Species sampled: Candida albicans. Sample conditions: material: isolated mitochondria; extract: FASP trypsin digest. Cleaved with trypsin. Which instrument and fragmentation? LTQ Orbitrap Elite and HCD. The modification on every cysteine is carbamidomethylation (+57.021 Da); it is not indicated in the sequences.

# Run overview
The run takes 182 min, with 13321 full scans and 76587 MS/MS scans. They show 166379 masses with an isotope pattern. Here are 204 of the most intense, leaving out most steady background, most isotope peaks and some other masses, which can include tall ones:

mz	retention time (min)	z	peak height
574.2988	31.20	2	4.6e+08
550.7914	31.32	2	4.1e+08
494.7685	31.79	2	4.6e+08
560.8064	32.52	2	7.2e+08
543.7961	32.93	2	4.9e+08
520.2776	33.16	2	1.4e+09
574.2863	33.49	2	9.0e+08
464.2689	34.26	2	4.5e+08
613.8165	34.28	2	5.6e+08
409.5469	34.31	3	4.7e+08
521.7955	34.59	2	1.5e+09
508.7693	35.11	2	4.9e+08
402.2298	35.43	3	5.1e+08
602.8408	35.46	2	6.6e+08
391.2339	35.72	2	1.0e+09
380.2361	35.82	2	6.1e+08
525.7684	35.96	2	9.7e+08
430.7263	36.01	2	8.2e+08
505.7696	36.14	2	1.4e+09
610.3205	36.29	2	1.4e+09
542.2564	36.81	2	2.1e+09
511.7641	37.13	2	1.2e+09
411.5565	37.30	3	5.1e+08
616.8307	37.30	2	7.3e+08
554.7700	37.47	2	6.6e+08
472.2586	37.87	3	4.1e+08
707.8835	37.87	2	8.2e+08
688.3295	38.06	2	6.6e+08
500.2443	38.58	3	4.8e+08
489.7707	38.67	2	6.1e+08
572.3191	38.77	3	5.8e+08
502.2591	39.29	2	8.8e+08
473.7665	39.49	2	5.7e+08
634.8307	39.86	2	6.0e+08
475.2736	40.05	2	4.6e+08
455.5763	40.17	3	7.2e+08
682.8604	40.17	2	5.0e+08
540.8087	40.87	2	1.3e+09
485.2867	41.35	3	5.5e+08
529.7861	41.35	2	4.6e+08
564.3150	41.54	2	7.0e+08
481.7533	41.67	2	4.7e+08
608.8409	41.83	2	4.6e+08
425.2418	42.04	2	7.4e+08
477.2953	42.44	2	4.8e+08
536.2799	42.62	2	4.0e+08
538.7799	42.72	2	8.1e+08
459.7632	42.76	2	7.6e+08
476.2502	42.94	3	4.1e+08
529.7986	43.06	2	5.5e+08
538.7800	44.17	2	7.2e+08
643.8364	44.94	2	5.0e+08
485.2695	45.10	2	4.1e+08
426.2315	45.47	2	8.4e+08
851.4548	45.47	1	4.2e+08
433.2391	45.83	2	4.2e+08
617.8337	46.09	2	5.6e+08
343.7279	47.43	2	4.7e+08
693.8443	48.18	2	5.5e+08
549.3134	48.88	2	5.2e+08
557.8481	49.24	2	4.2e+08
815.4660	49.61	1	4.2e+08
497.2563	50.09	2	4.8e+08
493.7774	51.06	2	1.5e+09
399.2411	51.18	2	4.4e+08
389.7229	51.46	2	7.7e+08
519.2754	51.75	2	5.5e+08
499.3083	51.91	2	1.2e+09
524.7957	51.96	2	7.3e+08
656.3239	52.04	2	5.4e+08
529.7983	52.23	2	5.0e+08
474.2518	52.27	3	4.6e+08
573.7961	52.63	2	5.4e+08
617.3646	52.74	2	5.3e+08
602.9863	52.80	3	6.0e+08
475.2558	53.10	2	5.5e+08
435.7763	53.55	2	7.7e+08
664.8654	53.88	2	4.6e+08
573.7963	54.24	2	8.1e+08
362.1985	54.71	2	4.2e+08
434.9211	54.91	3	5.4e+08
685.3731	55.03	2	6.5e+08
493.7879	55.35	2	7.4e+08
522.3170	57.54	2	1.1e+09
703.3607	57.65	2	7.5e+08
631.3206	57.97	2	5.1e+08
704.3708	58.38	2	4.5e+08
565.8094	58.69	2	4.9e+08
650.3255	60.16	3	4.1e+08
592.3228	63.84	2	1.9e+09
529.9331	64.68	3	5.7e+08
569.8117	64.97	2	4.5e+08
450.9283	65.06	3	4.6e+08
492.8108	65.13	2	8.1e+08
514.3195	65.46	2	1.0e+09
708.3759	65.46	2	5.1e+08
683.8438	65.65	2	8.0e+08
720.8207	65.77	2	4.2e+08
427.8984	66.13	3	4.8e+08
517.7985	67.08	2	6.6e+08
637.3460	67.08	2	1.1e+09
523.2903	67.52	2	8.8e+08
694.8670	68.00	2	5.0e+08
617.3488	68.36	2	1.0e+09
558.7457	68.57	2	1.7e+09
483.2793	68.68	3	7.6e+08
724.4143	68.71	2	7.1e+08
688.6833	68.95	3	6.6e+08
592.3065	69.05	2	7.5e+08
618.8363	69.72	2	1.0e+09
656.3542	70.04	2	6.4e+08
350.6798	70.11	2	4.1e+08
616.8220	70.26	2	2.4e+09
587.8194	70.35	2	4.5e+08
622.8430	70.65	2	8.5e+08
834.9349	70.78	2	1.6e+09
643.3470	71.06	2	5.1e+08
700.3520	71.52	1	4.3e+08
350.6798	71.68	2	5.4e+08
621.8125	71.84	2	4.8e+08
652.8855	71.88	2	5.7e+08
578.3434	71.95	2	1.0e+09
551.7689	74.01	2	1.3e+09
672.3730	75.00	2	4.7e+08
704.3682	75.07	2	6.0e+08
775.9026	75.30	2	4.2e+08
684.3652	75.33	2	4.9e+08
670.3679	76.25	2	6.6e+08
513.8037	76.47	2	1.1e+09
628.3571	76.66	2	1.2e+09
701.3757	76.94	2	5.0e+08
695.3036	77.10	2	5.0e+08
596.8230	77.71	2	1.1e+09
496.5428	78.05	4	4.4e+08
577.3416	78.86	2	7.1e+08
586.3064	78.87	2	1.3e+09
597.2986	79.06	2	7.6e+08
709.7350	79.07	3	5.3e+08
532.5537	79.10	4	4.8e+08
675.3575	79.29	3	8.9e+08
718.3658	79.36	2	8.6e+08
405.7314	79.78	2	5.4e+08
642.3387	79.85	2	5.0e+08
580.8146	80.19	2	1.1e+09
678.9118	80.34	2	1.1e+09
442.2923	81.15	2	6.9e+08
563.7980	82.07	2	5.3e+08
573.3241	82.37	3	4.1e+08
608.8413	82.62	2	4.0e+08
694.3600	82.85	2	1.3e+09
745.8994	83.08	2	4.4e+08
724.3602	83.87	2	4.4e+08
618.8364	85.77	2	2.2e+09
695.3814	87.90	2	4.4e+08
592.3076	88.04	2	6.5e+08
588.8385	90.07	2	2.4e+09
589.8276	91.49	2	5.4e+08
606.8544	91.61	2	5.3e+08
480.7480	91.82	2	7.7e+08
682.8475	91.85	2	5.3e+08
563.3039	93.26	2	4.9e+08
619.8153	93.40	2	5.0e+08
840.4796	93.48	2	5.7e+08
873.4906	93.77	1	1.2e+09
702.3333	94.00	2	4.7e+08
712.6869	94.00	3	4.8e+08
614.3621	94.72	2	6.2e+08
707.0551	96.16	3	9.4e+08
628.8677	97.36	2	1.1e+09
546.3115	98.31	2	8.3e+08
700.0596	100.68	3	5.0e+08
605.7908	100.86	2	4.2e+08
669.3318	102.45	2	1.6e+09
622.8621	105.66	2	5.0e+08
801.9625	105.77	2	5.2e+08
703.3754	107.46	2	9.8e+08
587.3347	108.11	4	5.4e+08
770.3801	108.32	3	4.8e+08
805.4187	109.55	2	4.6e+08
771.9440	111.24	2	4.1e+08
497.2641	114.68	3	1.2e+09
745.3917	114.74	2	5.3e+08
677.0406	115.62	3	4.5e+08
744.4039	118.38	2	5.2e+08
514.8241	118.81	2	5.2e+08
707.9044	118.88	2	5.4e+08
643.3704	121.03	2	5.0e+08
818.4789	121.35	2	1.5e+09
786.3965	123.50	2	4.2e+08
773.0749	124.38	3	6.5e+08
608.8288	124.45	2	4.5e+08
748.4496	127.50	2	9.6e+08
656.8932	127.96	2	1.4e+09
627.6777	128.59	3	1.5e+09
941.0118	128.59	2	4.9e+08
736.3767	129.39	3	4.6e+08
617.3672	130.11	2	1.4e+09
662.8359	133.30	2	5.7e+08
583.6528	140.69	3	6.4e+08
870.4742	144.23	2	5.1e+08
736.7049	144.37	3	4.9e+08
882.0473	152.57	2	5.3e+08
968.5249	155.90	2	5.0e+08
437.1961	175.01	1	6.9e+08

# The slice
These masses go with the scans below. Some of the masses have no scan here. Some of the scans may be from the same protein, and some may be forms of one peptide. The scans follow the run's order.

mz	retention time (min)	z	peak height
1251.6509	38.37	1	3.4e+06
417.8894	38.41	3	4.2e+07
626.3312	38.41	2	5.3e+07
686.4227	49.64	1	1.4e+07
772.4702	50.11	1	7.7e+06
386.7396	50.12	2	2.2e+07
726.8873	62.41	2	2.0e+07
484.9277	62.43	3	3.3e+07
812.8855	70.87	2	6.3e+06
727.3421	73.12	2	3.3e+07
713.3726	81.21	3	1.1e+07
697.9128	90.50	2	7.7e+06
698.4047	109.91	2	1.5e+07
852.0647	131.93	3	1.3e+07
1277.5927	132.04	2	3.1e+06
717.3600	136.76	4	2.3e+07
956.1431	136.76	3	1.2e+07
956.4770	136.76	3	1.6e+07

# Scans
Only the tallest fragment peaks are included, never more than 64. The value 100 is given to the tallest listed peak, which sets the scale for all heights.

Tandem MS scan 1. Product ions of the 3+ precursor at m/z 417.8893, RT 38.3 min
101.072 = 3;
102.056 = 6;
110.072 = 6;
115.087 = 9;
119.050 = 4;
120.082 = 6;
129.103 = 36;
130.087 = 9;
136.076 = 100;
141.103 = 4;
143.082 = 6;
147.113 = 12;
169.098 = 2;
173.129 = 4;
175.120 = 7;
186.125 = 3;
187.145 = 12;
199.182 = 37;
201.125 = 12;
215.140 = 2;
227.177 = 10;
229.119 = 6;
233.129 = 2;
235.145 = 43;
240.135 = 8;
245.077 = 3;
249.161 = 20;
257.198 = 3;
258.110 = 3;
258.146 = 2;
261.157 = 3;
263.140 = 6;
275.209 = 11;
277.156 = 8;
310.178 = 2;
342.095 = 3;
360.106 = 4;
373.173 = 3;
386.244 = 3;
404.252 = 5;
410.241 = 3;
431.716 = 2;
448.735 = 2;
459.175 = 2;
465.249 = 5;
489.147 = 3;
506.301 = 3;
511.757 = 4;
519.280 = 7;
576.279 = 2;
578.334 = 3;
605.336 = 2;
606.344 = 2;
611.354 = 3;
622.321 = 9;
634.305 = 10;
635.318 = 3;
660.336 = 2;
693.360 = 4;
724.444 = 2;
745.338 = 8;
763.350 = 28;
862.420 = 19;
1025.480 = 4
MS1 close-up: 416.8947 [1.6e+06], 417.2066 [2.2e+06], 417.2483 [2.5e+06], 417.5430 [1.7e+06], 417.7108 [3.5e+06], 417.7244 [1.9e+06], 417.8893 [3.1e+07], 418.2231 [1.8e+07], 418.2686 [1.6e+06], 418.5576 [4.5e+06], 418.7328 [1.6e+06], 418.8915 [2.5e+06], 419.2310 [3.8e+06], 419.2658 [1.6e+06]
Candidate peptides:
- ILYVEDDEKK | secure
Peak labels: 147.113 is y1, 275.209 is y2, 404.252 is y3, 519.280 is y4, 634.305 is y5, 763.350 is y6, 862.420 is y7, 431.716 is y7++, 1025.480 is y8, 227.177 is b2, 129.103 is y1-H2O, 130.087 is y1-NH3, 257.198 is y2-H2O, 386.244 is y3-H2O, 745.338 is y6-H2O, 373.173 is y6-H2O++, 199.182 is a2, 201.125 is VE-CO internal, 229.119 is VE internal, 235.145 is YV-CO internal, 240.135 is EK-H2O internal, 245.077 is ED internal, 249.161 is LY-CO internal, 258.146 is EK internal, 263.140 is YV internal, 277.156 is LY internal, 342.095 is EDD-H2O internal, 360.106 is EDD internal, 459.175 is VEDD internal, 489.147 is EDDE internal, 102.056 is imm(E), 136.076 is imm(Y)

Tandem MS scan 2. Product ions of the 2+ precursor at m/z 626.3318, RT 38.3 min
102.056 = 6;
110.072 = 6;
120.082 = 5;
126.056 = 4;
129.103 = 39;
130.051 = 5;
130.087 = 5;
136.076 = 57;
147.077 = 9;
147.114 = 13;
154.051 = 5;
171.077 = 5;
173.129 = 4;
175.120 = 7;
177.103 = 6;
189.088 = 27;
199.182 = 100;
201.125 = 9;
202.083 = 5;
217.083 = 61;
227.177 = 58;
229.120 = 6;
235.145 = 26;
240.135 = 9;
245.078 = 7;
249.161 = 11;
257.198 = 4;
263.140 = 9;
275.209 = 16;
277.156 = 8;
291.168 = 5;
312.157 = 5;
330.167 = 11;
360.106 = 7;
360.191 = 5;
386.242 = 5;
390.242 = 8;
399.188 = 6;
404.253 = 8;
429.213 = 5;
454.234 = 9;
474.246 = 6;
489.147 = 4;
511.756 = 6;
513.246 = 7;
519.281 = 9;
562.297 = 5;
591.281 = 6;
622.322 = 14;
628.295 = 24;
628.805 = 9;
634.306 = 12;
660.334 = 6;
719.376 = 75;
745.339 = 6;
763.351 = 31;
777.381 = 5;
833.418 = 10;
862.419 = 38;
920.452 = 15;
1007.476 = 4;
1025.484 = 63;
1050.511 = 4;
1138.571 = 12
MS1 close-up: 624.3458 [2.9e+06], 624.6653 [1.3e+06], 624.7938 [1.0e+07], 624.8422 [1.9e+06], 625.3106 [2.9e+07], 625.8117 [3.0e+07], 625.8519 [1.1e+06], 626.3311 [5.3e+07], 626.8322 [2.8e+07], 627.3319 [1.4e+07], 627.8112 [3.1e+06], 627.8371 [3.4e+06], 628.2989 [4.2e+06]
Same neutral mass as scan 1, in a different charge state and at about the same time. Shared peaks include scan 1's y1, y2, y3, y4, y5, y6, y7 and y8.
Candidate peptides:
- ILYVEDDEKK | secure
Peak labels: 147.114 is y1, 275.209 is y2, 404.253 is y3, 519.281 is y4, 634.306 is y5, 763.351 is y6, 862.419 is y7, 1025.484 is y8, 513.246 is y8++, 1138.571 is y9, 227.177 is b2, 390.242 is b3, 129.103 is y1-H2O, 130.087 is y1-NH3, 257.198 is y2-H2O, 386.242 is y3-H2O, 745.339 is y6-H2O, 1007.476 is y8-H2O, 199.182 is a2, 201.125 is VE-CO internal, 229.120 is VE internal, 235.145 is YV-CO internal, 245.078 is ED internal, 249.161 is LY-CO internal, 263.140 is YV internal, 277.156 is LY internal, 360.106 is EDD internal, 489.147 is EDDE internal, 102.056 is imm(E), 136.076 is imm(Y)
Looks chimeric with: SELSNPPAYGSK/2 at m/z 625.31, with 217.083 is b2, 291.168 is y3, 330.167 is b3, 454.234 is y4, 622.322 is y6, 628.295 is b6, 719.376 is y7, 833.418 is y8, 920.452 is y9

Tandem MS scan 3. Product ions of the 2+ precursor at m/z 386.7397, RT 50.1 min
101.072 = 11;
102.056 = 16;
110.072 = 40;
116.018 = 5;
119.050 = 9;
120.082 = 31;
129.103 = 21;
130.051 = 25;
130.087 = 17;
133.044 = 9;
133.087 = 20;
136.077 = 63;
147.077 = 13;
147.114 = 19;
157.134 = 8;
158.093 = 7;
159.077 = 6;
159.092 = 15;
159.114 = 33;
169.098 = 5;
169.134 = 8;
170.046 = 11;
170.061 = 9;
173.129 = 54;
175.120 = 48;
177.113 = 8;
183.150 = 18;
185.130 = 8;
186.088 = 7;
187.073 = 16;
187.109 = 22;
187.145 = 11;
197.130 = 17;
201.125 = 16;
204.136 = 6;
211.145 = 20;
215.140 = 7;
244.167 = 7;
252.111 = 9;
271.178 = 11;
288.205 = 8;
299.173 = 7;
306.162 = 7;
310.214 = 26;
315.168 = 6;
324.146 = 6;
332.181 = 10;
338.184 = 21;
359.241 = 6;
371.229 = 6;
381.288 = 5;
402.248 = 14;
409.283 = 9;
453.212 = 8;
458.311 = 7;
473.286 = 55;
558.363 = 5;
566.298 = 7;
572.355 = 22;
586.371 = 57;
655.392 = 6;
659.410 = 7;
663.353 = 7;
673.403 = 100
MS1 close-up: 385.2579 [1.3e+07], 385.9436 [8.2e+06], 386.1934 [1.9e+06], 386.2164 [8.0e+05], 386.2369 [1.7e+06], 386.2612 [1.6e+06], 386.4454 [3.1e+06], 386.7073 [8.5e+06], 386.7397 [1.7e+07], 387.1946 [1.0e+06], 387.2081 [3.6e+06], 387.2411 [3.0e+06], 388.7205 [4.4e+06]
Candidate peptides:
- VSLANIR | secure
Peak labels: 175.120 is y1, 288.205 is y2, 402.248 is y3, 473.286 is y4, 586.371 is y5, 673.403 is y6, 187.109 is b2, 371.229 is b4, 158.093 is y1-NH3, 271.178 is y2-NH3, 655.392 is y6-H2O, 169.098 is b2-H2O, 159.114 is a2, 299.173 is LAN internal

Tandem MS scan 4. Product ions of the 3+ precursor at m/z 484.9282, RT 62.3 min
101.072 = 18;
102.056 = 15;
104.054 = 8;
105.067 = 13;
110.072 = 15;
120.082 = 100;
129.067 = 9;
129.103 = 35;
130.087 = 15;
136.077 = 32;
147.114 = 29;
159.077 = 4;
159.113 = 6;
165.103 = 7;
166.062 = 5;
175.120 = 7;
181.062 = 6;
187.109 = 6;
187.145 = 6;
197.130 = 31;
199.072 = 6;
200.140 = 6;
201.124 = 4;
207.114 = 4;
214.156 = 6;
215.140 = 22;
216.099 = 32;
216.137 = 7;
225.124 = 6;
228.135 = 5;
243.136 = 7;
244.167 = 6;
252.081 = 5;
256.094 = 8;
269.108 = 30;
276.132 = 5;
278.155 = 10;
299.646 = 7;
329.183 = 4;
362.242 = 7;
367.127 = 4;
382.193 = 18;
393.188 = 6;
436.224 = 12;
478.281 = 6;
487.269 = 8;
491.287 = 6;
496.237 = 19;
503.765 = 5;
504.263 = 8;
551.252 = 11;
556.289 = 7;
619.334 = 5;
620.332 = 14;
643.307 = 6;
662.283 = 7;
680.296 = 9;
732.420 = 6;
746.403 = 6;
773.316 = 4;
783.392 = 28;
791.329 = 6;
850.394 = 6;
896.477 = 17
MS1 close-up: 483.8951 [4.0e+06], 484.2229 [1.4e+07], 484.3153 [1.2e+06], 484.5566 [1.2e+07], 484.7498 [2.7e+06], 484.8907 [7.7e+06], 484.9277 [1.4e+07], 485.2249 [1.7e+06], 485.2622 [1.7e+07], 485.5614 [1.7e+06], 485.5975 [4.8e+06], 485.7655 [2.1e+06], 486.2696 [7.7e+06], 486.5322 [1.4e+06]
Candidate peptides:
- ELVSQIYEESKK | secure
Peak labels: 147.114 is y1, 362.242 is y3, 491.287 is y4, 620.332 is y5, 783.392 is y6, 896.477 is y7, 556.289 is y9++, 243.136 is b2, 129.103 is y1-H2O, 130.087 is y1-NH3, 503.765 is y8-H2O++, 504.263 is y8-NH3++, 225.124 is b2-H2O, 102.056 is a1, 215.140 is a2, 329.183 is SQI internal, 101.072 is imm(Q), 136.077 is imm(Y)

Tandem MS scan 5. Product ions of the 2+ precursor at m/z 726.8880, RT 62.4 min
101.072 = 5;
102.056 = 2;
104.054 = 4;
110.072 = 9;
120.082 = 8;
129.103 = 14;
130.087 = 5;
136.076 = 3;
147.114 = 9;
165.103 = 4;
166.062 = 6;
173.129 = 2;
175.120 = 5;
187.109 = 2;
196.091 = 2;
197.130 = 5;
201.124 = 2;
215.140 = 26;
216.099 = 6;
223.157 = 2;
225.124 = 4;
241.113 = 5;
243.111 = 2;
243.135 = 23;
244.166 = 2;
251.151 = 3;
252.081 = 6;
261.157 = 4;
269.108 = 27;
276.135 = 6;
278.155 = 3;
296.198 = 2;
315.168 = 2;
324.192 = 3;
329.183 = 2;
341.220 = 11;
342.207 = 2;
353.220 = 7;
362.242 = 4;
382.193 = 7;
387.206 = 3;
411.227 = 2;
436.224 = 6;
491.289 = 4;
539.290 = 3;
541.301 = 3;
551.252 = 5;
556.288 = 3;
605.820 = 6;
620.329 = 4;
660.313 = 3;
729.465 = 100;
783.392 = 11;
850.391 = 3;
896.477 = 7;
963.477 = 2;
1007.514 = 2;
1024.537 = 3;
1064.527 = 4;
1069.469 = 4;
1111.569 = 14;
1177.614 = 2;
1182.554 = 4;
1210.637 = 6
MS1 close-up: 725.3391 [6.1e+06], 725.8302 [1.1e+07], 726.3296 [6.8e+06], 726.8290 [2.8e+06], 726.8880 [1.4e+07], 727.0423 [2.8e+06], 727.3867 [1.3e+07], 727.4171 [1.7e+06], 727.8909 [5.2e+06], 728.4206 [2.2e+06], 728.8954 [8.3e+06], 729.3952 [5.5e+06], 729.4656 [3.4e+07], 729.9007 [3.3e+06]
The same neutral mass as scan 4, in a different charge state and at about the same time. Shared peaks include that scan's b2, y1, y3, y4, y5, y6, y7 and y9++.
Candidate peptides:
- ELVSQIYEESKK | secure
Peak labels: 147.114 is y1, 362.242 is y3, 491.289 is y4, 620.329 is y5, 783.392 is y6, 896.477 is y7, 1024.537 is y8, 1111.569 is y9, 556.288 is y9++, 1210.637 is y10, 605.820 is y10++, 243.135 is b2, 342.207 is b3, 129.103 is y1-H2O, 130.087 is y1-NH3, 1007.514 is y8-NH3, 225.124 is b2-H2O, 324.192 is b3-H2O, 411.227 is b4-H2O, 539.290 is b5-H2O, 102.056 is a1, 215.140 is a2, 315.168 is VSQ internal, 329.183 is SQI internal, 101.072 is imm(Q), 136.076 is imm(Y)

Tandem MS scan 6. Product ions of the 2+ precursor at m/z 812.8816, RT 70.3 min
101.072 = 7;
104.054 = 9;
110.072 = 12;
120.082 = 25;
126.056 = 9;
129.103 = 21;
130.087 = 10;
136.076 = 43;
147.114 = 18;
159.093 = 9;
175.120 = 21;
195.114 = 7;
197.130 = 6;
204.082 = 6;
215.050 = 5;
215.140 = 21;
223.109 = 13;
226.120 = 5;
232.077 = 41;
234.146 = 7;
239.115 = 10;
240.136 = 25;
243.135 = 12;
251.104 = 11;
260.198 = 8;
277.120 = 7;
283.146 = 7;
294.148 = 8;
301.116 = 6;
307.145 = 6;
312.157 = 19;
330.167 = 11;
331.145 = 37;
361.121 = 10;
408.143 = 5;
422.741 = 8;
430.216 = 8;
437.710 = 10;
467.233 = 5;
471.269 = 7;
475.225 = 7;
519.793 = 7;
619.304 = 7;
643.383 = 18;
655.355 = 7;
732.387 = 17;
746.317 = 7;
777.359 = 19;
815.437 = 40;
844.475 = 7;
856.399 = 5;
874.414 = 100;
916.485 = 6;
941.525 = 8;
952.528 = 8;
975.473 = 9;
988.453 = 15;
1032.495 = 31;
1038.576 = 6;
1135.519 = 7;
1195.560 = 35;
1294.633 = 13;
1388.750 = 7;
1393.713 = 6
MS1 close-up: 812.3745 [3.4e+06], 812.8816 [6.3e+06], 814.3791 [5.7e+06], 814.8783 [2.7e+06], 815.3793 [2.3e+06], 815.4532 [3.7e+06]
Candidate peptides:
- ACVVYGGADIGQQMR | probable
Peak labels: 175.120 is y1, 619.304 is y5, 732.387 is y6, 975.473 is y9, 1032.495 is y10, 1195.560 is y11, 1294.633 is y12, 1393.713 is y13, 777.359 is y14++, 232.077 is b2, 331.145 is b3, 430.216 is b4, 988.453 is b10-H2O, 204.082 is a2, 301.116 is GGAD internal, 101.072 is imm(Q), 104.054 is imm(M), 136.076 is imm(Y)

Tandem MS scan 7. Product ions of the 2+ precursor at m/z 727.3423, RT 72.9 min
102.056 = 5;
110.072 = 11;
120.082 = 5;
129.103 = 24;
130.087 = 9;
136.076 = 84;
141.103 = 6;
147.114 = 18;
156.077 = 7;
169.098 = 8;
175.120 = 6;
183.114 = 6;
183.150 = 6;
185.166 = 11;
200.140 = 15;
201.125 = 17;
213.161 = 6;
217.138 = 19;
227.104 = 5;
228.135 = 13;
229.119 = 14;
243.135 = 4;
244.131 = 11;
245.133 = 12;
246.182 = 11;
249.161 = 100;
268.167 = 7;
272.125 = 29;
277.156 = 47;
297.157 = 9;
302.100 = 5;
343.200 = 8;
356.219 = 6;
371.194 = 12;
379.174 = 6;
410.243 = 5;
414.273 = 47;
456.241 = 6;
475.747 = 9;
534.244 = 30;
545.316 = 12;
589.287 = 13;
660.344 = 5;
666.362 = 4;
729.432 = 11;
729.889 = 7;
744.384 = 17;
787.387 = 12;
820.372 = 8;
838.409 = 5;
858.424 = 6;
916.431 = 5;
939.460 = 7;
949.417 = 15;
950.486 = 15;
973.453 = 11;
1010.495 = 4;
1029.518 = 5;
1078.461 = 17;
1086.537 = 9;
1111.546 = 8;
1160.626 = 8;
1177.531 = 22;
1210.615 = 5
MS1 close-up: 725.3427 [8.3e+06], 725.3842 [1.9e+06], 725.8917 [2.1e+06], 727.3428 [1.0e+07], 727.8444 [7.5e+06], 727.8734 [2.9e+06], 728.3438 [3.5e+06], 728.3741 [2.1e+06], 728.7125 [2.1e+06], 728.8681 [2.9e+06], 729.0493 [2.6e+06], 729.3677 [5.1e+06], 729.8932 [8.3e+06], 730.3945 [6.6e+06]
Candidate peptides:
- YIVEECDMPAVK | secure
Peak labels: 147.114 is y1, 246.182 is y2, 414.273 is y4, 545.316 is y5, 660.344 is y6, 820.372 is y7, 949.417 is y8, 1078.461 is y9, 1177.531 is y10, 277.156 is b2, 129.103 is y1-H2O, 130.087 is y1-NH3, 249.161 is a2, 141.103 is PA-CO internal, 169.098 is PA internal, 185.166 is IV-CO internal, 201.125 is VE-CO internal, 213.161 is IV internal, 229.119 is VE internal, 268.167 is PAV internal, 102.056 is imm(E), 136.076 is imm(Y)

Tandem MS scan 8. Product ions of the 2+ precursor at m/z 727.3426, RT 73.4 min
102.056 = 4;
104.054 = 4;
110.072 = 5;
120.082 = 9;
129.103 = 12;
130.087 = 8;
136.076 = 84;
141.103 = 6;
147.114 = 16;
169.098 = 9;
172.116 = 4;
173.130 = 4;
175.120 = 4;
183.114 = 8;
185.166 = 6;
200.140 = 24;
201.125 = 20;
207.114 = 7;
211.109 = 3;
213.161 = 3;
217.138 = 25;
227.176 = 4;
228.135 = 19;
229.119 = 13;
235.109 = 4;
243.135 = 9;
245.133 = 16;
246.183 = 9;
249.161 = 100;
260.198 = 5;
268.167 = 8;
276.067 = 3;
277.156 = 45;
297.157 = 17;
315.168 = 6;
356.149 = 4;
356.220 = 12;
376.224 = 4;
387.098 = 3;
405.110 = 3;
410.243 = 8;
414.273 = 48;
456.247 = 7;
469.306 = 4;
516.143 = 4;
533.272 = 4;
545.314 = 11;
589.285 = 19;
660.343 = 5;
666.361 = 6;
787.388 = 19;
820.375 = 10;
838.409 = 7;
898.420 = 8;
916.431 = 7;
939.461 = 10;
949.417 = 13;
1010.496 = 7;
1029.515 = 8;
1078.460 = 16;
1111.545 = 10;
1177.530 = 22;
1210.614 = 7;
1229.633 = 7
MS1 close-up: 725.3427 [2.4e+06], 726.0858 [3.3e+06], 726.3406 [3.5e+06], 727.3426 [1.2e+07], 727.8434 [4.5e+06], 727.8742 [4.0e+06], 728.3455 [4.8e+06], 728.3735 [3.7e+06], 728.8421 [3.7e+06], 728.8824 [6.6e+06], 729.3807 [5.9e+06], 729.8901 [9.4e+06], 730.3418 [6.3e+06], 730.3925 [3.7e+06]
Same precursor as scan 7. Recurring here: that scan's y2, y4, y5, y6, y7, y8, y9 and y10.
Candidate peptides:
- YIVEECDMPAVK | secure
Peak labels: 147.114 is y1, 246.183 is y2, 414.273 is y4, 545.314 is y5, 660.343 is y6, 820.375 is y7, 949.417 is y8, 1078.460 is y9, 1177.530 is y10, 277.156 is b2, 376.224 is b3, 129.103 is y1-H2O, 130.087 is y1-NH3, 249.161 is a2, 141.103 is PA-CO internal, 169.098 is PA internal, 185.166 is IV-CO internal, 201.125 is VE-CO internal, 211.109 is VE-H2O internal, 213.161 is IV internal, 229.119 is VE internal, 268.167 is PAV internal, 276.067 is CD internal, 387.098 is ECD-H2O internal, 405.110 is ECD internal, 102.056 is imm(E), 104.054 is imm(M), 136.076 is imm(Y)

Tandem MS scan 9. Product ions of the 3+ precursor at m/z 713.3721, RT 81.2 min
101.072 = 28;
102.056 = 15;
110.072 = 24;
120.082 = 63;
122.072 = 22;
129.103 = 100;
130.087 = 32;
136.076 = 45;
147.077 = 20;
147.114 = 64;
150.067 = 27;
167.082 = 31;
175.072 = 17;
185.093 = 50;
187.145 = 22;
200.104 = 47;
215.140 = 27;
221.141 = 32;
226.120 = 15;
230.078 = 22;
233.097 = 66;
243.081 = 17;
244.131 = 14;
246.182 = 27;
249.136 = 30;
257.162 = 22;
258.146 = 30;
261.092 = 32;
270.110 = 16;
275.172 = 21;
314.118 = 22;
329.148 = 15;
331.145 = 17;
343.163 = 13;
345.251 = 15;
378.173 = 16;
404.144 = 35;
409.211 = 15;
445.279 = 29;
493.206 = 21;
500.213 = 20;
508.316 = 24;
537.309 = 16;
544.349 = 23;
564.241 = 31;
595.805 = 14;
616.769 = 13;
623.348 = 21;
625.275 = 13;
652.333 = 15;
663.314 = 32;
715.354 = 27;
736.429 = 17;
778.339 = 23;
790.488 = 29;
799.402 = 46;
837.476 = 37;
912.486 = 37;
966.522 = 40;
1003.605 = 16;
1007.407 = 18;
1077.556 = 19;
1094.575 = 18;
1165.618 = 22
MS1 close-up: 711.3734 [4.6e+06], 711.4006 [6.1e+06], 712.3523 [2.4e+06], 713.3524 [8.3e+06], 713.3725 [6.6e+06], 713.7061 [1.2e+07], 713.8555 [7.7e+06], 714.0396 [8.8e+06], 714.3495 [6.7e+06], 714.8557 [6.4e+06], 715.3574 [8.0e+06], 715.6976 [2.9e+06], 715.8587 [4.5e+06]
Candidate peptides:
- GLIELLSEANQEVPDFLTK + a sodium ion in place of a proton (+21.982 Da) (site open) | outside chance
Peak labels: 147.114 is y1, 508.316 is y4, 623.348 is y5, 595.805 is y10++, 129.103 is y1-H2O, 130.087 is y1-NH3, 101.072 is imm(Q), 102.056 is imm(E), 120.082 is imm(F)

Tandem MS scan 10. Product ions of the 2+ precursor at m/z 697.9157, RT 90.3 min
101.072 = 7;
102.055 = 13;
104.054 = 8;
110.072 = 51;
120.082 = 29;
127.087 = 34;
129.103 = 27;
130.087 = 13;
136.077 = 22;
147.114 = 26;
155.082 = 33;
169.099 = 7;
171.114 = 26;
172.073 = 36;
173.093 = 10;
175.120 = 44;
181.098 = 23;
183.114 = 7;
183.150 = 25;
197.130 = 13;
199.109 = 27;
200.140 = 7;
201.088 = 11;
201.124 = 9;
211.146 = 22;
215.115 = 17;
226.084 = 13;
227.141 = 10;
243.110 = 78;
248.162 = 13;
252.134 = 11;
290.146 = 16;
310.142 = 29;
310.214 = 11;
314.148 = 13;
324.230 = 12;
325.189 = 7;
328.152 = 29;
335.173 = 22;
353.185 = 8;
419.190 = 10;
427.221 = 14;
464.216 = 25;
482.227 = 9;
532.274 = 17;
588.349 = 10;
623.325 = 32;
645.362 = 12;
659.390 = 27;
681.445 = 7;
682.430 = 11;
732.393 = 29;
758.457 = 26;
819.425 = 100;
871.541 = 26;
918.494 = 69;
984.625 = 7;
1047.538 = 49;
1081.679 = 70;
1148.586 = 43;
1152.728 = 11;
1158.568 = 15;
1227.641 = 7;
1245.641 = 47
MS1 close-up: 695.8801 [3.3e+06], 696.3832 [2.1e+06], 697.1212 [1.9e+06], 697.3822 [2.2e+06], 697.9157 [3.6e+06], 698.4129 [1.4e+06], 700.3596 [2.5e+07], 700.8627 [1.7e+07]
Candidate peptides:
- NGAAPILVATAVAAR | secure
Peak labels: 175.120 is y1, 588.349 is y6, 659.390 is y7, 758.457 is y8, 871.541 is y9, 984.625 is y10, 1081.679 is y11, 172.073 is b2, 243.110 is b3, 314.148 is b4, 226.084 is b3-NH3, 215.115 is a3, 324.230 is PIL internal

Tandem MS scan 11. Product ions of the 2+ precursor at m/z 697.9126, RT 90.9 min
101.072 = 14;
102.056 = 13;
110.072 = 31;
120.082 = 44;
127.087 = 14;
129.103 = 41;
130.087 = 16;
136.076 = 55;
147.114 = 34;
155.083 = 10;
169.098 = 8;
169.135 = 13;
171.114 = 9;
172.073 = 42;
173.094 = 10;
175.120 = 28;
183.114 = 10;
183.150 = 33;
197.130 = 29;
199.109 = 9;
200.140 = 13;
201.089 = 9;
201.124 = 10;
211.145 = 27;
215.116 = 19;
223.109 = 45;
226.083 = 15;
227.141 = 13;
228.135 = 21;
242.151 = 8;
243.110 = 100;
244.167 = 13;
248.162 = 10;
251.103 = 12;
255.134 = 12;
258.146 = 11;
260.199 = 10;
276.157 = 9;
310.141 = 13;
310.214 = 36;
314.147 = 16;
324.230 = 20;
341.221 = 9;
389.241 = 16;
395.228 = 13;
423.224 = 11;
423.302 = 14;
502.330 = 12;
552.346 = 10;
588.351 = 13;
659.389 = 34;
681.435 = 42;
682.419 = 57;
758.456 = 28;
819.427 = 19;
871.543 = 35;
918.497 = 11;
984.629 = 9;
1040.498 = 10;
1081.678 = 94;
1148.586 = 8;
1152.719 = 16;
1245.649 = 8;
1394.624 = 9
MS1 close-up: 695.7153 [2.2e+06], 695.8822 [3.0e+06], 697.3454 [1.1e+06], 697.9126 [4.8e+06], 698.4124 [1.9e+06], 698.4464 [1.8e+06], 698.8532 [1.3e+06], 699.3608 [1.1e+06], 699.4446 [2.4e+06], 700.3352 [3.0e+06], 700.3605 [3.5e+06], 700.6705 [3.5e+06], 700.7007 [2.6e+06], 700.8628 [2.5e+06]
Same precursor as scan 10. The peaks in common include scan 10's b4, y1, y6, y7, y8, y9, y10 and y11.
Candidate peptides:
- NGAAPILVATAVAAR | secure
Peak labels: 175.120 is y1, 588.351 is y6, 659.389 is y7, 758.456 is y8, 871.543 is y9, 984.629 is y10, 1081.678 is y11, 1152.719 is y12, 172.073 is b2, 243.110 is b3, 314.147 is b4, 226.083 is b3-NH3, 215.116 is a3, 242.151 is AVA internal, 324.230 is PIL internal, 423.302 is PILV internal

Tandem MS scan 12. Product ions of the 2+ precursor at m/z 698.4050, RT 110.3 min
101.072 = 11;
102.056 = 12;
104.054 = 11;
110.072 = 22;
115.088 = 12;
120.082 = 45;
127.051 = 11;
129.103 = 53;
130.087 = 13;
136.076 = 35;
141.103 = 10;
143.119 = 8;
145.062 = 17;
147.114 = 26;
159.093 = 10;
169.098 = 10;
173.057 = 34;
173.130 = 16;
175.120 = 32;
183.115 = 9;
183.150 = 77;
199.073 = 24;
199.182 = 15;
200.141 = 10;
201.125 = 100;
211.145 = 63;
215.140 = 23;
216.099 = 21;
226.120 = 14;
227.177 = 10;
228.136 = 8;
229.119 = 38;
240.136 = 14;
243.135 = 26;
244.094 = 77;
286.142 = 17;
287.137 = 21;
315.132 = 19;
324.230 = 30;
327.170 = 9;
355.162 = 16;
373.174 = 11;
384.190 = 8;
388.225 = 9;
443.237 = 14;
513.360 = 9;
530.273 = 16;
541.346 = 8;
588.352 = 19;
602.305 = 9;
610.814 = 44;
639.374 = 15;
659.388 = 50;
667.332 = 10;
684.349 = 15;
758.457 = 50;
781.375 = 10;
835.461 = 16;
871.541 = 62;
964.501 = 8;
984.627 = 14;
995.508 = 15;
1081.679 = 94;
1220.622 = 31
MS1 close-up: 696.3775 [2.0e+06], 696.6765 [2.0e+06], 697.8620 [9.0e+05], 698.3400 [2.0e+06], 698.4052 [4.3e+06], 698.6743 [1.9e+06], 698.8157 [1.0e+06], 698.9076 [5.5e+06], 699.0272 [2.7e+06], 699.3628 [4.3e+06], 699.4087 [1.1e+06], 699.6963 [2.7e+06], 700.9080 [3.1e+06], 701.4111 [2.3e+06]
Compared with scan 10, this peptide measures about 0.98 Da heavier. The peaks in common include scan 10's y1, y6, y7, y8, y9, y10 and y11. Shifted by that mass: that scan's b2 to 173.057, b3 to 244.094, b4 to 315.132.
Candidate peptides:
- N[Deamidated]GAAPILVATAVAAR | secure
Peak labels: 175.120 is y1, 588.352 is y6, 659.388 is y7, 758.457 is y8, 871.541 is y9, 984.627 is y10, 1081.679 is y11, 541.346 is y11++, 173.057 is b2, 244.094 is b3, 315.132 is b4, 145.062 is a2, 216.099 is a3, 287.137 is a4, 240.136 is AAP internal, 324.230 is PIL internal

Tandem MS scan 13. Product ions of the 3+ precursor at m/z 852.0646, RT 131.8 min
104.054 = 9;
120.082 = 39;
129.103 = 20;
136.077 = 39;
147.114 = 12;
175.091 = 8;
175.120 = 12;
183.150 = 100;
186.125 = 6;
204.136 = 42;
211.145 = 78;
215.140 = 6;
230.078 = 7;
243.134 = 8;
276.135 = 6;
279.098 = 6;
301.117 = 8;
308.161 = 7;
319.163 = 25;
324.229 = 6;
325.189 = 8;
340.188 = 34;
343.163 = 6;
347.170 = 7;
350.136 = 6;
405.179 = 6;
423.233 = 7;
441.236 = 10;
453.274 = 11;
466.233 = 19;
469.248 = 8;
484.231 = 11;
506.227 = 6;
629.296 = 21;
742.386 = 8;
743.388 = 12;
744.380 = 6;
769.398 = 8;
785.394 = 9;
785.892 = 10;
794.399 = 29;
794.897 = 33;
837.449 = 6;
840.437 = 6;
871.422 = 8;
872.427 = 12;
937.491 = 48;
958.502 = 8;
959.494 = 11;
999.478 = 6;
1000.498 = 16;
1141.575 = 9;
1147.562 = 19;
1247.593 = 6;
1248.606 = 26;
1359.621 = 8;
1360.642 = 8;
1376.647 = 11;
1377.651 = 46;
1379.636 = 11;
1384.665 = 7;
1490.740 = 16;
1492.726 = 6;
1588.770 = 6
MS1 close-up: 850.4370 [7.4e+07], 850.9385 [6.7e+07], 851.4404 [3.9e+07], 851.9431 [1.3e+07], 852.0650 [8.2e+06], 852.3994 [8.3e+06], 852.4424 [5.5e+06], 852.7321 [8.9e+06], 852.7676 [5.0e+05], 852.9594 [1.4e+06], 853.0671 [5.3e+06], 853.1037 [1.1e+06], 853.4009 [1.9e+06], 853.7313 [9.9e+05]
Candidate peptides:
- MADNLADYLYDQGFPATAIHGDR | probable
Peak labels: 175.120 is y1, 347.170 is y3, 484.231 is y4, 769.398 is y7, 840.437 is y8, 937.491 is y9, 469.248 is y9++, 1141.575 is y11, 1384.665 is y13, 175.091 is a2, 301.117 is ADN internal, 343.163 is DNL internal, 350.136 is ADY internal, 104.054 is imm(M), 120.082 is imm(F), 136.077 is imm(Y)

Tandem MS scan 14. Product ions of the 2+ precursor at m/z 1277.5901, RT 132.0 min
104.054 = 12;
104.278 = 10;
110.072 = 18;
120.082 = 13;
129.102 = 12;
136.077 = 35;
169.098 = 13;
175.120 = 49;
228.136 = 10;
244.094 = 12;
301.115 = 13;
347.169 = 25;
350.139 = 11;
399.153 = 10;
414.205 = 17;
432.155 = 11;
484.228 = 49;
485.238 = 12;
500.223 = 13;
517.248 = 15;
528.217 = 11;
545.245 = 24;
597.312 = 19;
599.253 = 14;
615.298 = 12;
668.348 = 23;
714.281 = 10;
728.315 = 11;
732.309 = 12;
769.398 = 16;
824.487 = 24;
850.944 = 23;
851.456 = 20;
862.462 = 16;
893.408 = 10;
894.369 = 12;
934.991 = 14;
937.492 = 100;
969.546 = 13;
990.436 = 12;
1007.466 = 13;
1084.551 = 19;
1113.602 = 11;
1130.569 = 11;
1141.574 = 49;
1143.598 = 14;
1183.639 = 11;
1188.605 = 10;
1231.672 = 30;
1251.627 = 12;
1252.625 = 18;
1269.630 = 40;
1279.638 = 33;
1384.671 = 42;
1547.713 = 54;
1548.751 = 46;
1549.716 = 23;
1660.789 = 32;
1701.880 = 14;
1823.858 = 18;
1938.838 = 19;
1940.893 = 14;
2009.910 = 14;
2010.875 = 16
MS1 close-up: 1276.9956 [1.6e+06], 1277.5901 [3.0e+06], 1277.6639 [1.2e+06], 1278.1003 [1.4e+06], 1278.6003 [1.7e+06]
Same neutral mass as scan 13, in a different charge state and at about the same time. Recurring here: that scan's y1, y3, y4, y7, y9, y11 and y13.
Candidate peptides:
- MADNLADYLYDQGFPATAIHGDR | secure
Peak labels: 175.120 is y1, 347.169 is y3, 484.228 is y4, 597.312 is y5, 668.348 is y6, 769.398 is y7, 937.492 is y9, 1084.551 is y10, 1141.574 is y11, 1269.630 is y12, 1384.671 is y13, 1547.713 is y14, 1660.789 is y15, 1823.858 is y16, 2009.910 is y18, 432.155 is b4, 545.245 is b5, 894.369 is b8, 1007.466 is b9, 1251.627 is y12-H2O, 1252.625 is y12-NH3, 528.217 is b5-NH3, 599.253 is b6-NH3, 714.281 is b7-NH3, 990.436 is b9-NH3, 517.248 is a5, 169.098 is PA internal, 228.136 is NL internal, 244.094 is DQ internal, 301.115 is ADN internal, 350.139 is ADY internal, 104.054 is imm(M), 110.072 is imm(H), 120.082 is imm(F), 136.077 is imm(Y)

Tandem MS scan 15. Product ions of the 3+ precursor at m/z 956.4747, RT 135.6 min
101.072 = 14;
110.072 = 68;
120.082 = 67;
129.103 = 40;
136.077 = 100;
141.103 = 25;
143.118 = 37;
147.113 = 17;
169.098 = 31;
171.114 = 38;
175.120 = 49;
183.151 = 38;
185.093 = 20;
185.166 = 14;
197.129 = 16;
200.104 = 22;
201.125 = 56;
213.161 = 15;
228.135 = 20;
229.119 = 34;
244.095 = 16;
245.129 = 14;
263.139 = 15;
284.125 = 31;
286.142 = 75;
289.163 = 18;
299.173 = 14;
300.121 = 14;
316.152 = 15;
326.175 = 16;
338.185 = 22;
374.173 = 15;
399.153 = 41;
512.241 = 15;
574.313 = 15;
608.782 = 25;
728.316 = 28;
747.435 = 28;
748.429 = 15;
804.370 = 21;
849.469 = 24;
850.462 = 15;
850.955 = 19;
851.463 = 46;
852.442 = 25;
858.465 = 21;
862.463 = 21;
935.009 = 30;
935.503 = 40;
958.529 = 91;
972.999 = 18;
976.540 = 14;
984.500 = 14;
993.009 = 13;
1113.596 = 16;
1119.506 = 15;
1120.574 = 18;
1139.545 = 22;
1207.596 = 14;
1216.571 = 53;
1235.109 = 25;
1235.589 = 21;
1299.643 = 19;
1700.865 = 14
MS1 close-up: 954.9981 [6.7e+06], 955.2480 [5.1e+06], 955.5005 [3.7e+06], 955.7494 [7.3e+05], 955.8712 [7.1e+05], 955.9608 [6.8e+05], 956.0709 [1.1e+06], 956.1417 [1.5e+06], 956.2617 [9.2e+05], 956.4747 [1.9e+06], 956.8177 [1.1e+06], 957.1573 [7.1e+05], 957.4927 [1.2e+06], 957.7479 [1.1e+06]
Candidate peptides:
- GLDIPNVSHVIN[Deamidated]YDLPSDIDDYVHR | outside chance
- GLDIPNVSHVINYDLPSDIDDYVHR with an M+1 precursor | outside chance
- GLDIPN[Deamidated]VSHVINYDLPSDIDDYVHR | outside chance
Deamidation and a 13C precursor both add about 1 Da.
Peak labels for the leading candidate: 175.120 is y1, 574.313 is y4, 804.370 is y6, 1119.506 is y9, 1216.571 is y10, 608.782 is y10++, 1235.109 is y21++, 171.114 is b2, 286.142 is b3, 143.118 is a2, 300.121 is PSD internal, 316.152 is SDI internal, 326.175 is DIP internal, 110.072 is imm(H), 136.077 is imm(Y)

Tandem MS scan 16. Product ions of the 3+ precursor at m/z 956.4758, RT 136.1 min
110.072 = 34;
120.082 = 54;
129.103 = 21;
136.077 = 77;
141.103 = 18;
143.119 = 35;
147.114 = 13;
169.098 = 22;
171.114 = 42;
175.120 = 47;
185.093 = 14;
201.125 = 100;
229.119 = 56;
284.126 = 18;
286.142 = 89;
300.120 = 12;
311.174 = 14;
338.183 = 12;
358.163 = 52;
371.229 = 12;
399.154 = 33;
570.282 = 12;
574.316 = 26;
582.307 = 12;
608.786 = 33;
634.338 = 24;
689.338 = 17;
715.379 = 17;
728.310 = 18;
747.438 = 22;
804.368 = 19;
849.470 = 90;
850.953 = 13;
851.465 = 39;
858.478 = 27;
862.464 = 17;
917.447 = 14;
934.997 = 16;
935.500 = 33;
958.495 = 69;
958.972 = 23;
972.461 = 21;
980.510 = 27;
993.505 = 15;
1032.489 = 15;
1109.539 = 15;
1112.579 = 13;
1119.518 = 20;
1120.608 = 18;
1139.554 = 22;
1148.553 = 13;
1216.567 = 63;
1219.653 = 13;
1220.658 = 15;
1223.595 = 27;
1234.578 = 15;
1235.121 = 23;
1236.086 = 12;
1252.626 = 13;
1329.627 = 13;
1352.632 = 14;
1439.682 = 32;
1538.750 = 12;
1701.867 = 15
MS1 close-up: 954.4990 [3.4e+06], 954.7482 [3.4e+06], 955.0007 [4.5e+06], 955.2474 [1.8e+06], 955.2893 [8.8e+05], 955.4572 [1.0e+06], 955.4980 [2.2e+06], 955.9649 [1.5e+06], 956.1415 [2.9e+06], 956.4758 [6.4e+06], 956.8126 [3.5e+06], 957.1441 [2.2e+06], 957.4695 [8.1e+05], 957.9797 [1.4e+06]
Candidate peptides:
- GLDIPNVSHVIN[Deamidated]YDLPSDIDDYVHR | outside chance
- GLDIPNVSHVINYDLPSDIDDYVHR with an M+1 precursor | outside chance
- GLDIPN[Deamidated]VSHVINYDLPSDIDDYVHR | outside chance
Deamidation and a 13C precursor both add about 1 Da.
Peak labels for the leading candidate: 175.120 is y1, 574.316 is y4, 689.338 is y5, 804.368 is y6, 917.447 is y7, 1032.489 is y8, 1119.518 is y9, 1216.567 is y10, 608.786 is y10++, 1329.627 is y11, 171.114 is b2, 286.142 is b3, 1538.750 is b14, 958.972 is y16-H2O++, 143.119 is a2, 300.120 is PSD internal, 311.174 is PNV internal, 634.338 is PNVSHV internal, 110.072 is imm(H), 136.077 is imm(Y)

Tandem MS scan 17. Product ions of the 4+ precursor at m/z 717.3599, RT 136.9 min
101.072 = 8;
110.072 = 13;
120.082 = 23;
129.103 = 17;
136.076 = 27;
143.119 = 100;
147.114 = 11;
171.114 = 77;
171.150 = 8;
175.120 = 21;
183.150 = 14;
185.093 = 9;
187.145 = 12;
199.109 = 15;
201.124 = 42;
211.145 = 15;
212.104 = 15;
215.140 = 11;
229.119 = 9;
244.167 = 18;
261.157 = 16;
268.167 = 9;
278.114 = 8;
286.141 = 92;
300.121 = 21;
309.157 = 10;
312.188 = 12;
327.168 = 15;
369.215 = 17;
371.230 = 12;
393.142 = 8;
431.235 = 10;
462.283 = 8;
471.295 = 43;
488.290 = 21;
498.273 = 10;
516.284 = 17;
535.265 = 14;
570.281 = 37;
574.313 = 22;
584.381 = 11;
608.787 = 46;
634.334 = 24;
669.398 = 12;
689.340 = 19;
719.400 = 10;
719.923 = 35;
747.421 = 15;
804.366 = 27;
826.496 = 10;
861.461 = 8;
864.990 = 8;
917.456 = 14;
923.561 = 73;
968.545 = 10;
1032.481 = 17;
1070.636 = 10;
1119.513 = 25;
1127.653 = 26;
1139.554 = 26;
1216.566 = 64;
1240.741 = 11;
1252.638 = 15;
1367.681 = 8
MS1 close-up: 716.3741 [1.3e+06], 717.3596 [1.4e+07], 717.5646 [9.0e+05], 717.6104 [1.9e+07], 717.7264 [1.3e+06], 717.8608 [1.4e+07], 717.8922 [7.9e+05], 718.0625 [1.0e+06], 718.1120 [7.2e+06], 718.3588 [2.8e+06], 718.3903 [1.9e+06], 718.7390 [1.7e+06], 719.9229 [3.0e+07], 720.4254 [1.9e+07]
Candidate peptides:
- GLDIPNVSHVINYDLPSDIDDYVHR | probable
Peak labels: 175.120 is y1, 574.313 is y4, 689.340 is y5, 804.366 is y6, 917.456 is y7, 1032.481 is y8, 1119.513 is y9, 1216.566 is y10, 608.787 is y10++, 171.114 is b2, 286.141 is b3, 143.119 is a2, 183.150 is IP-CO internal, 185.093 is PS internal, 201.124 is LD-CO internal, 211.145 is IP internal, 212.104 is PN internal, 229.119 is LD internal, 278.114 is NY internal, 300.121 is PSD internal, 393.142 is NYD internal, 535.265 is PNVSH internal, 634.334 is PNVSHV internal, 110.072 is imm(H), 136.076 is imm(Y)

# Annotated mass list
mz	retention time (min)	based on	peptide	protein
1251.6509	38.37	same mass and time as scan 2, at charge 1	ILYVEDDEKK	DED1
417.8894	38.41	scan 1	ILYVEDDEKK	DED1
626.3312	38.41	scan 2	ILYVEDDEKK	DED1
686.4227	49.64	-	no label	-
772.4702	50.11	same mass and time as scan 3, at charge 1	VSLANIR	DED1
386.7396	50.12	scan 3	VSLANIR	DED1
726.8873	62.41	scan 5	ELVSQIYEESKK	DED1
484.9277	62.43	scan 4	ELVSQIYEESKK	DED1
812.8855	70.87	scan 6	ACVVYGGADIGQQMR	DED1
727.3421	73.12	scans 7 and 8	YIVEECDMPAVK	DED1
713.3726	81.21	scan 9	GLIELLSEANQEVPDFLTK with a sodium ion in place of a proton (+21.982 Da); the site is not settled (only a guess)	DED1, if the peptide is right
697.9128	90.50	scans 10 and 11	NGAAPILVATAVAAR	DED1
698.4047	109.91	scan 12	N[Deamidated]GAAPILVATAVAAR	DED1
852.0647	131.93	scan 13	MADNLADYLYDQGFPATAIHGDR	DED1
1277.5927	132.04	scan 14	MADNLADYLYDQGFPATAIHGDR	DED1
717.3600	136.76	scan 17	GLDIPNVSHVINYDLPSDIDDYVHR	DED1
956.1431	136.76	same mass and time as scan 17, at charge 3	GLDIPNVSHVINYDLPSDIDDYVHR	DED1
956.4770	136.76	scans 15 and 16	GLDIPNVSHVIN[Deamidated]YDLPSDIDDYVHR (uncertain)	DED1

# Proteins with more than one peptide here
- Scans 1, 2, 3, 4, 5, 6, 7, 8, 10, 11, 12, 13, 14, 15, 16 and 17: 8 peptides of ATP-dependent RNA helicase DED1 (DED1, Q5A4E2). These scans cover residues 280-291, 300-314, 339-345, 366-377, 422-431, 455-477 and 491-530 of its 672 residues. Scan 9 may belong here too.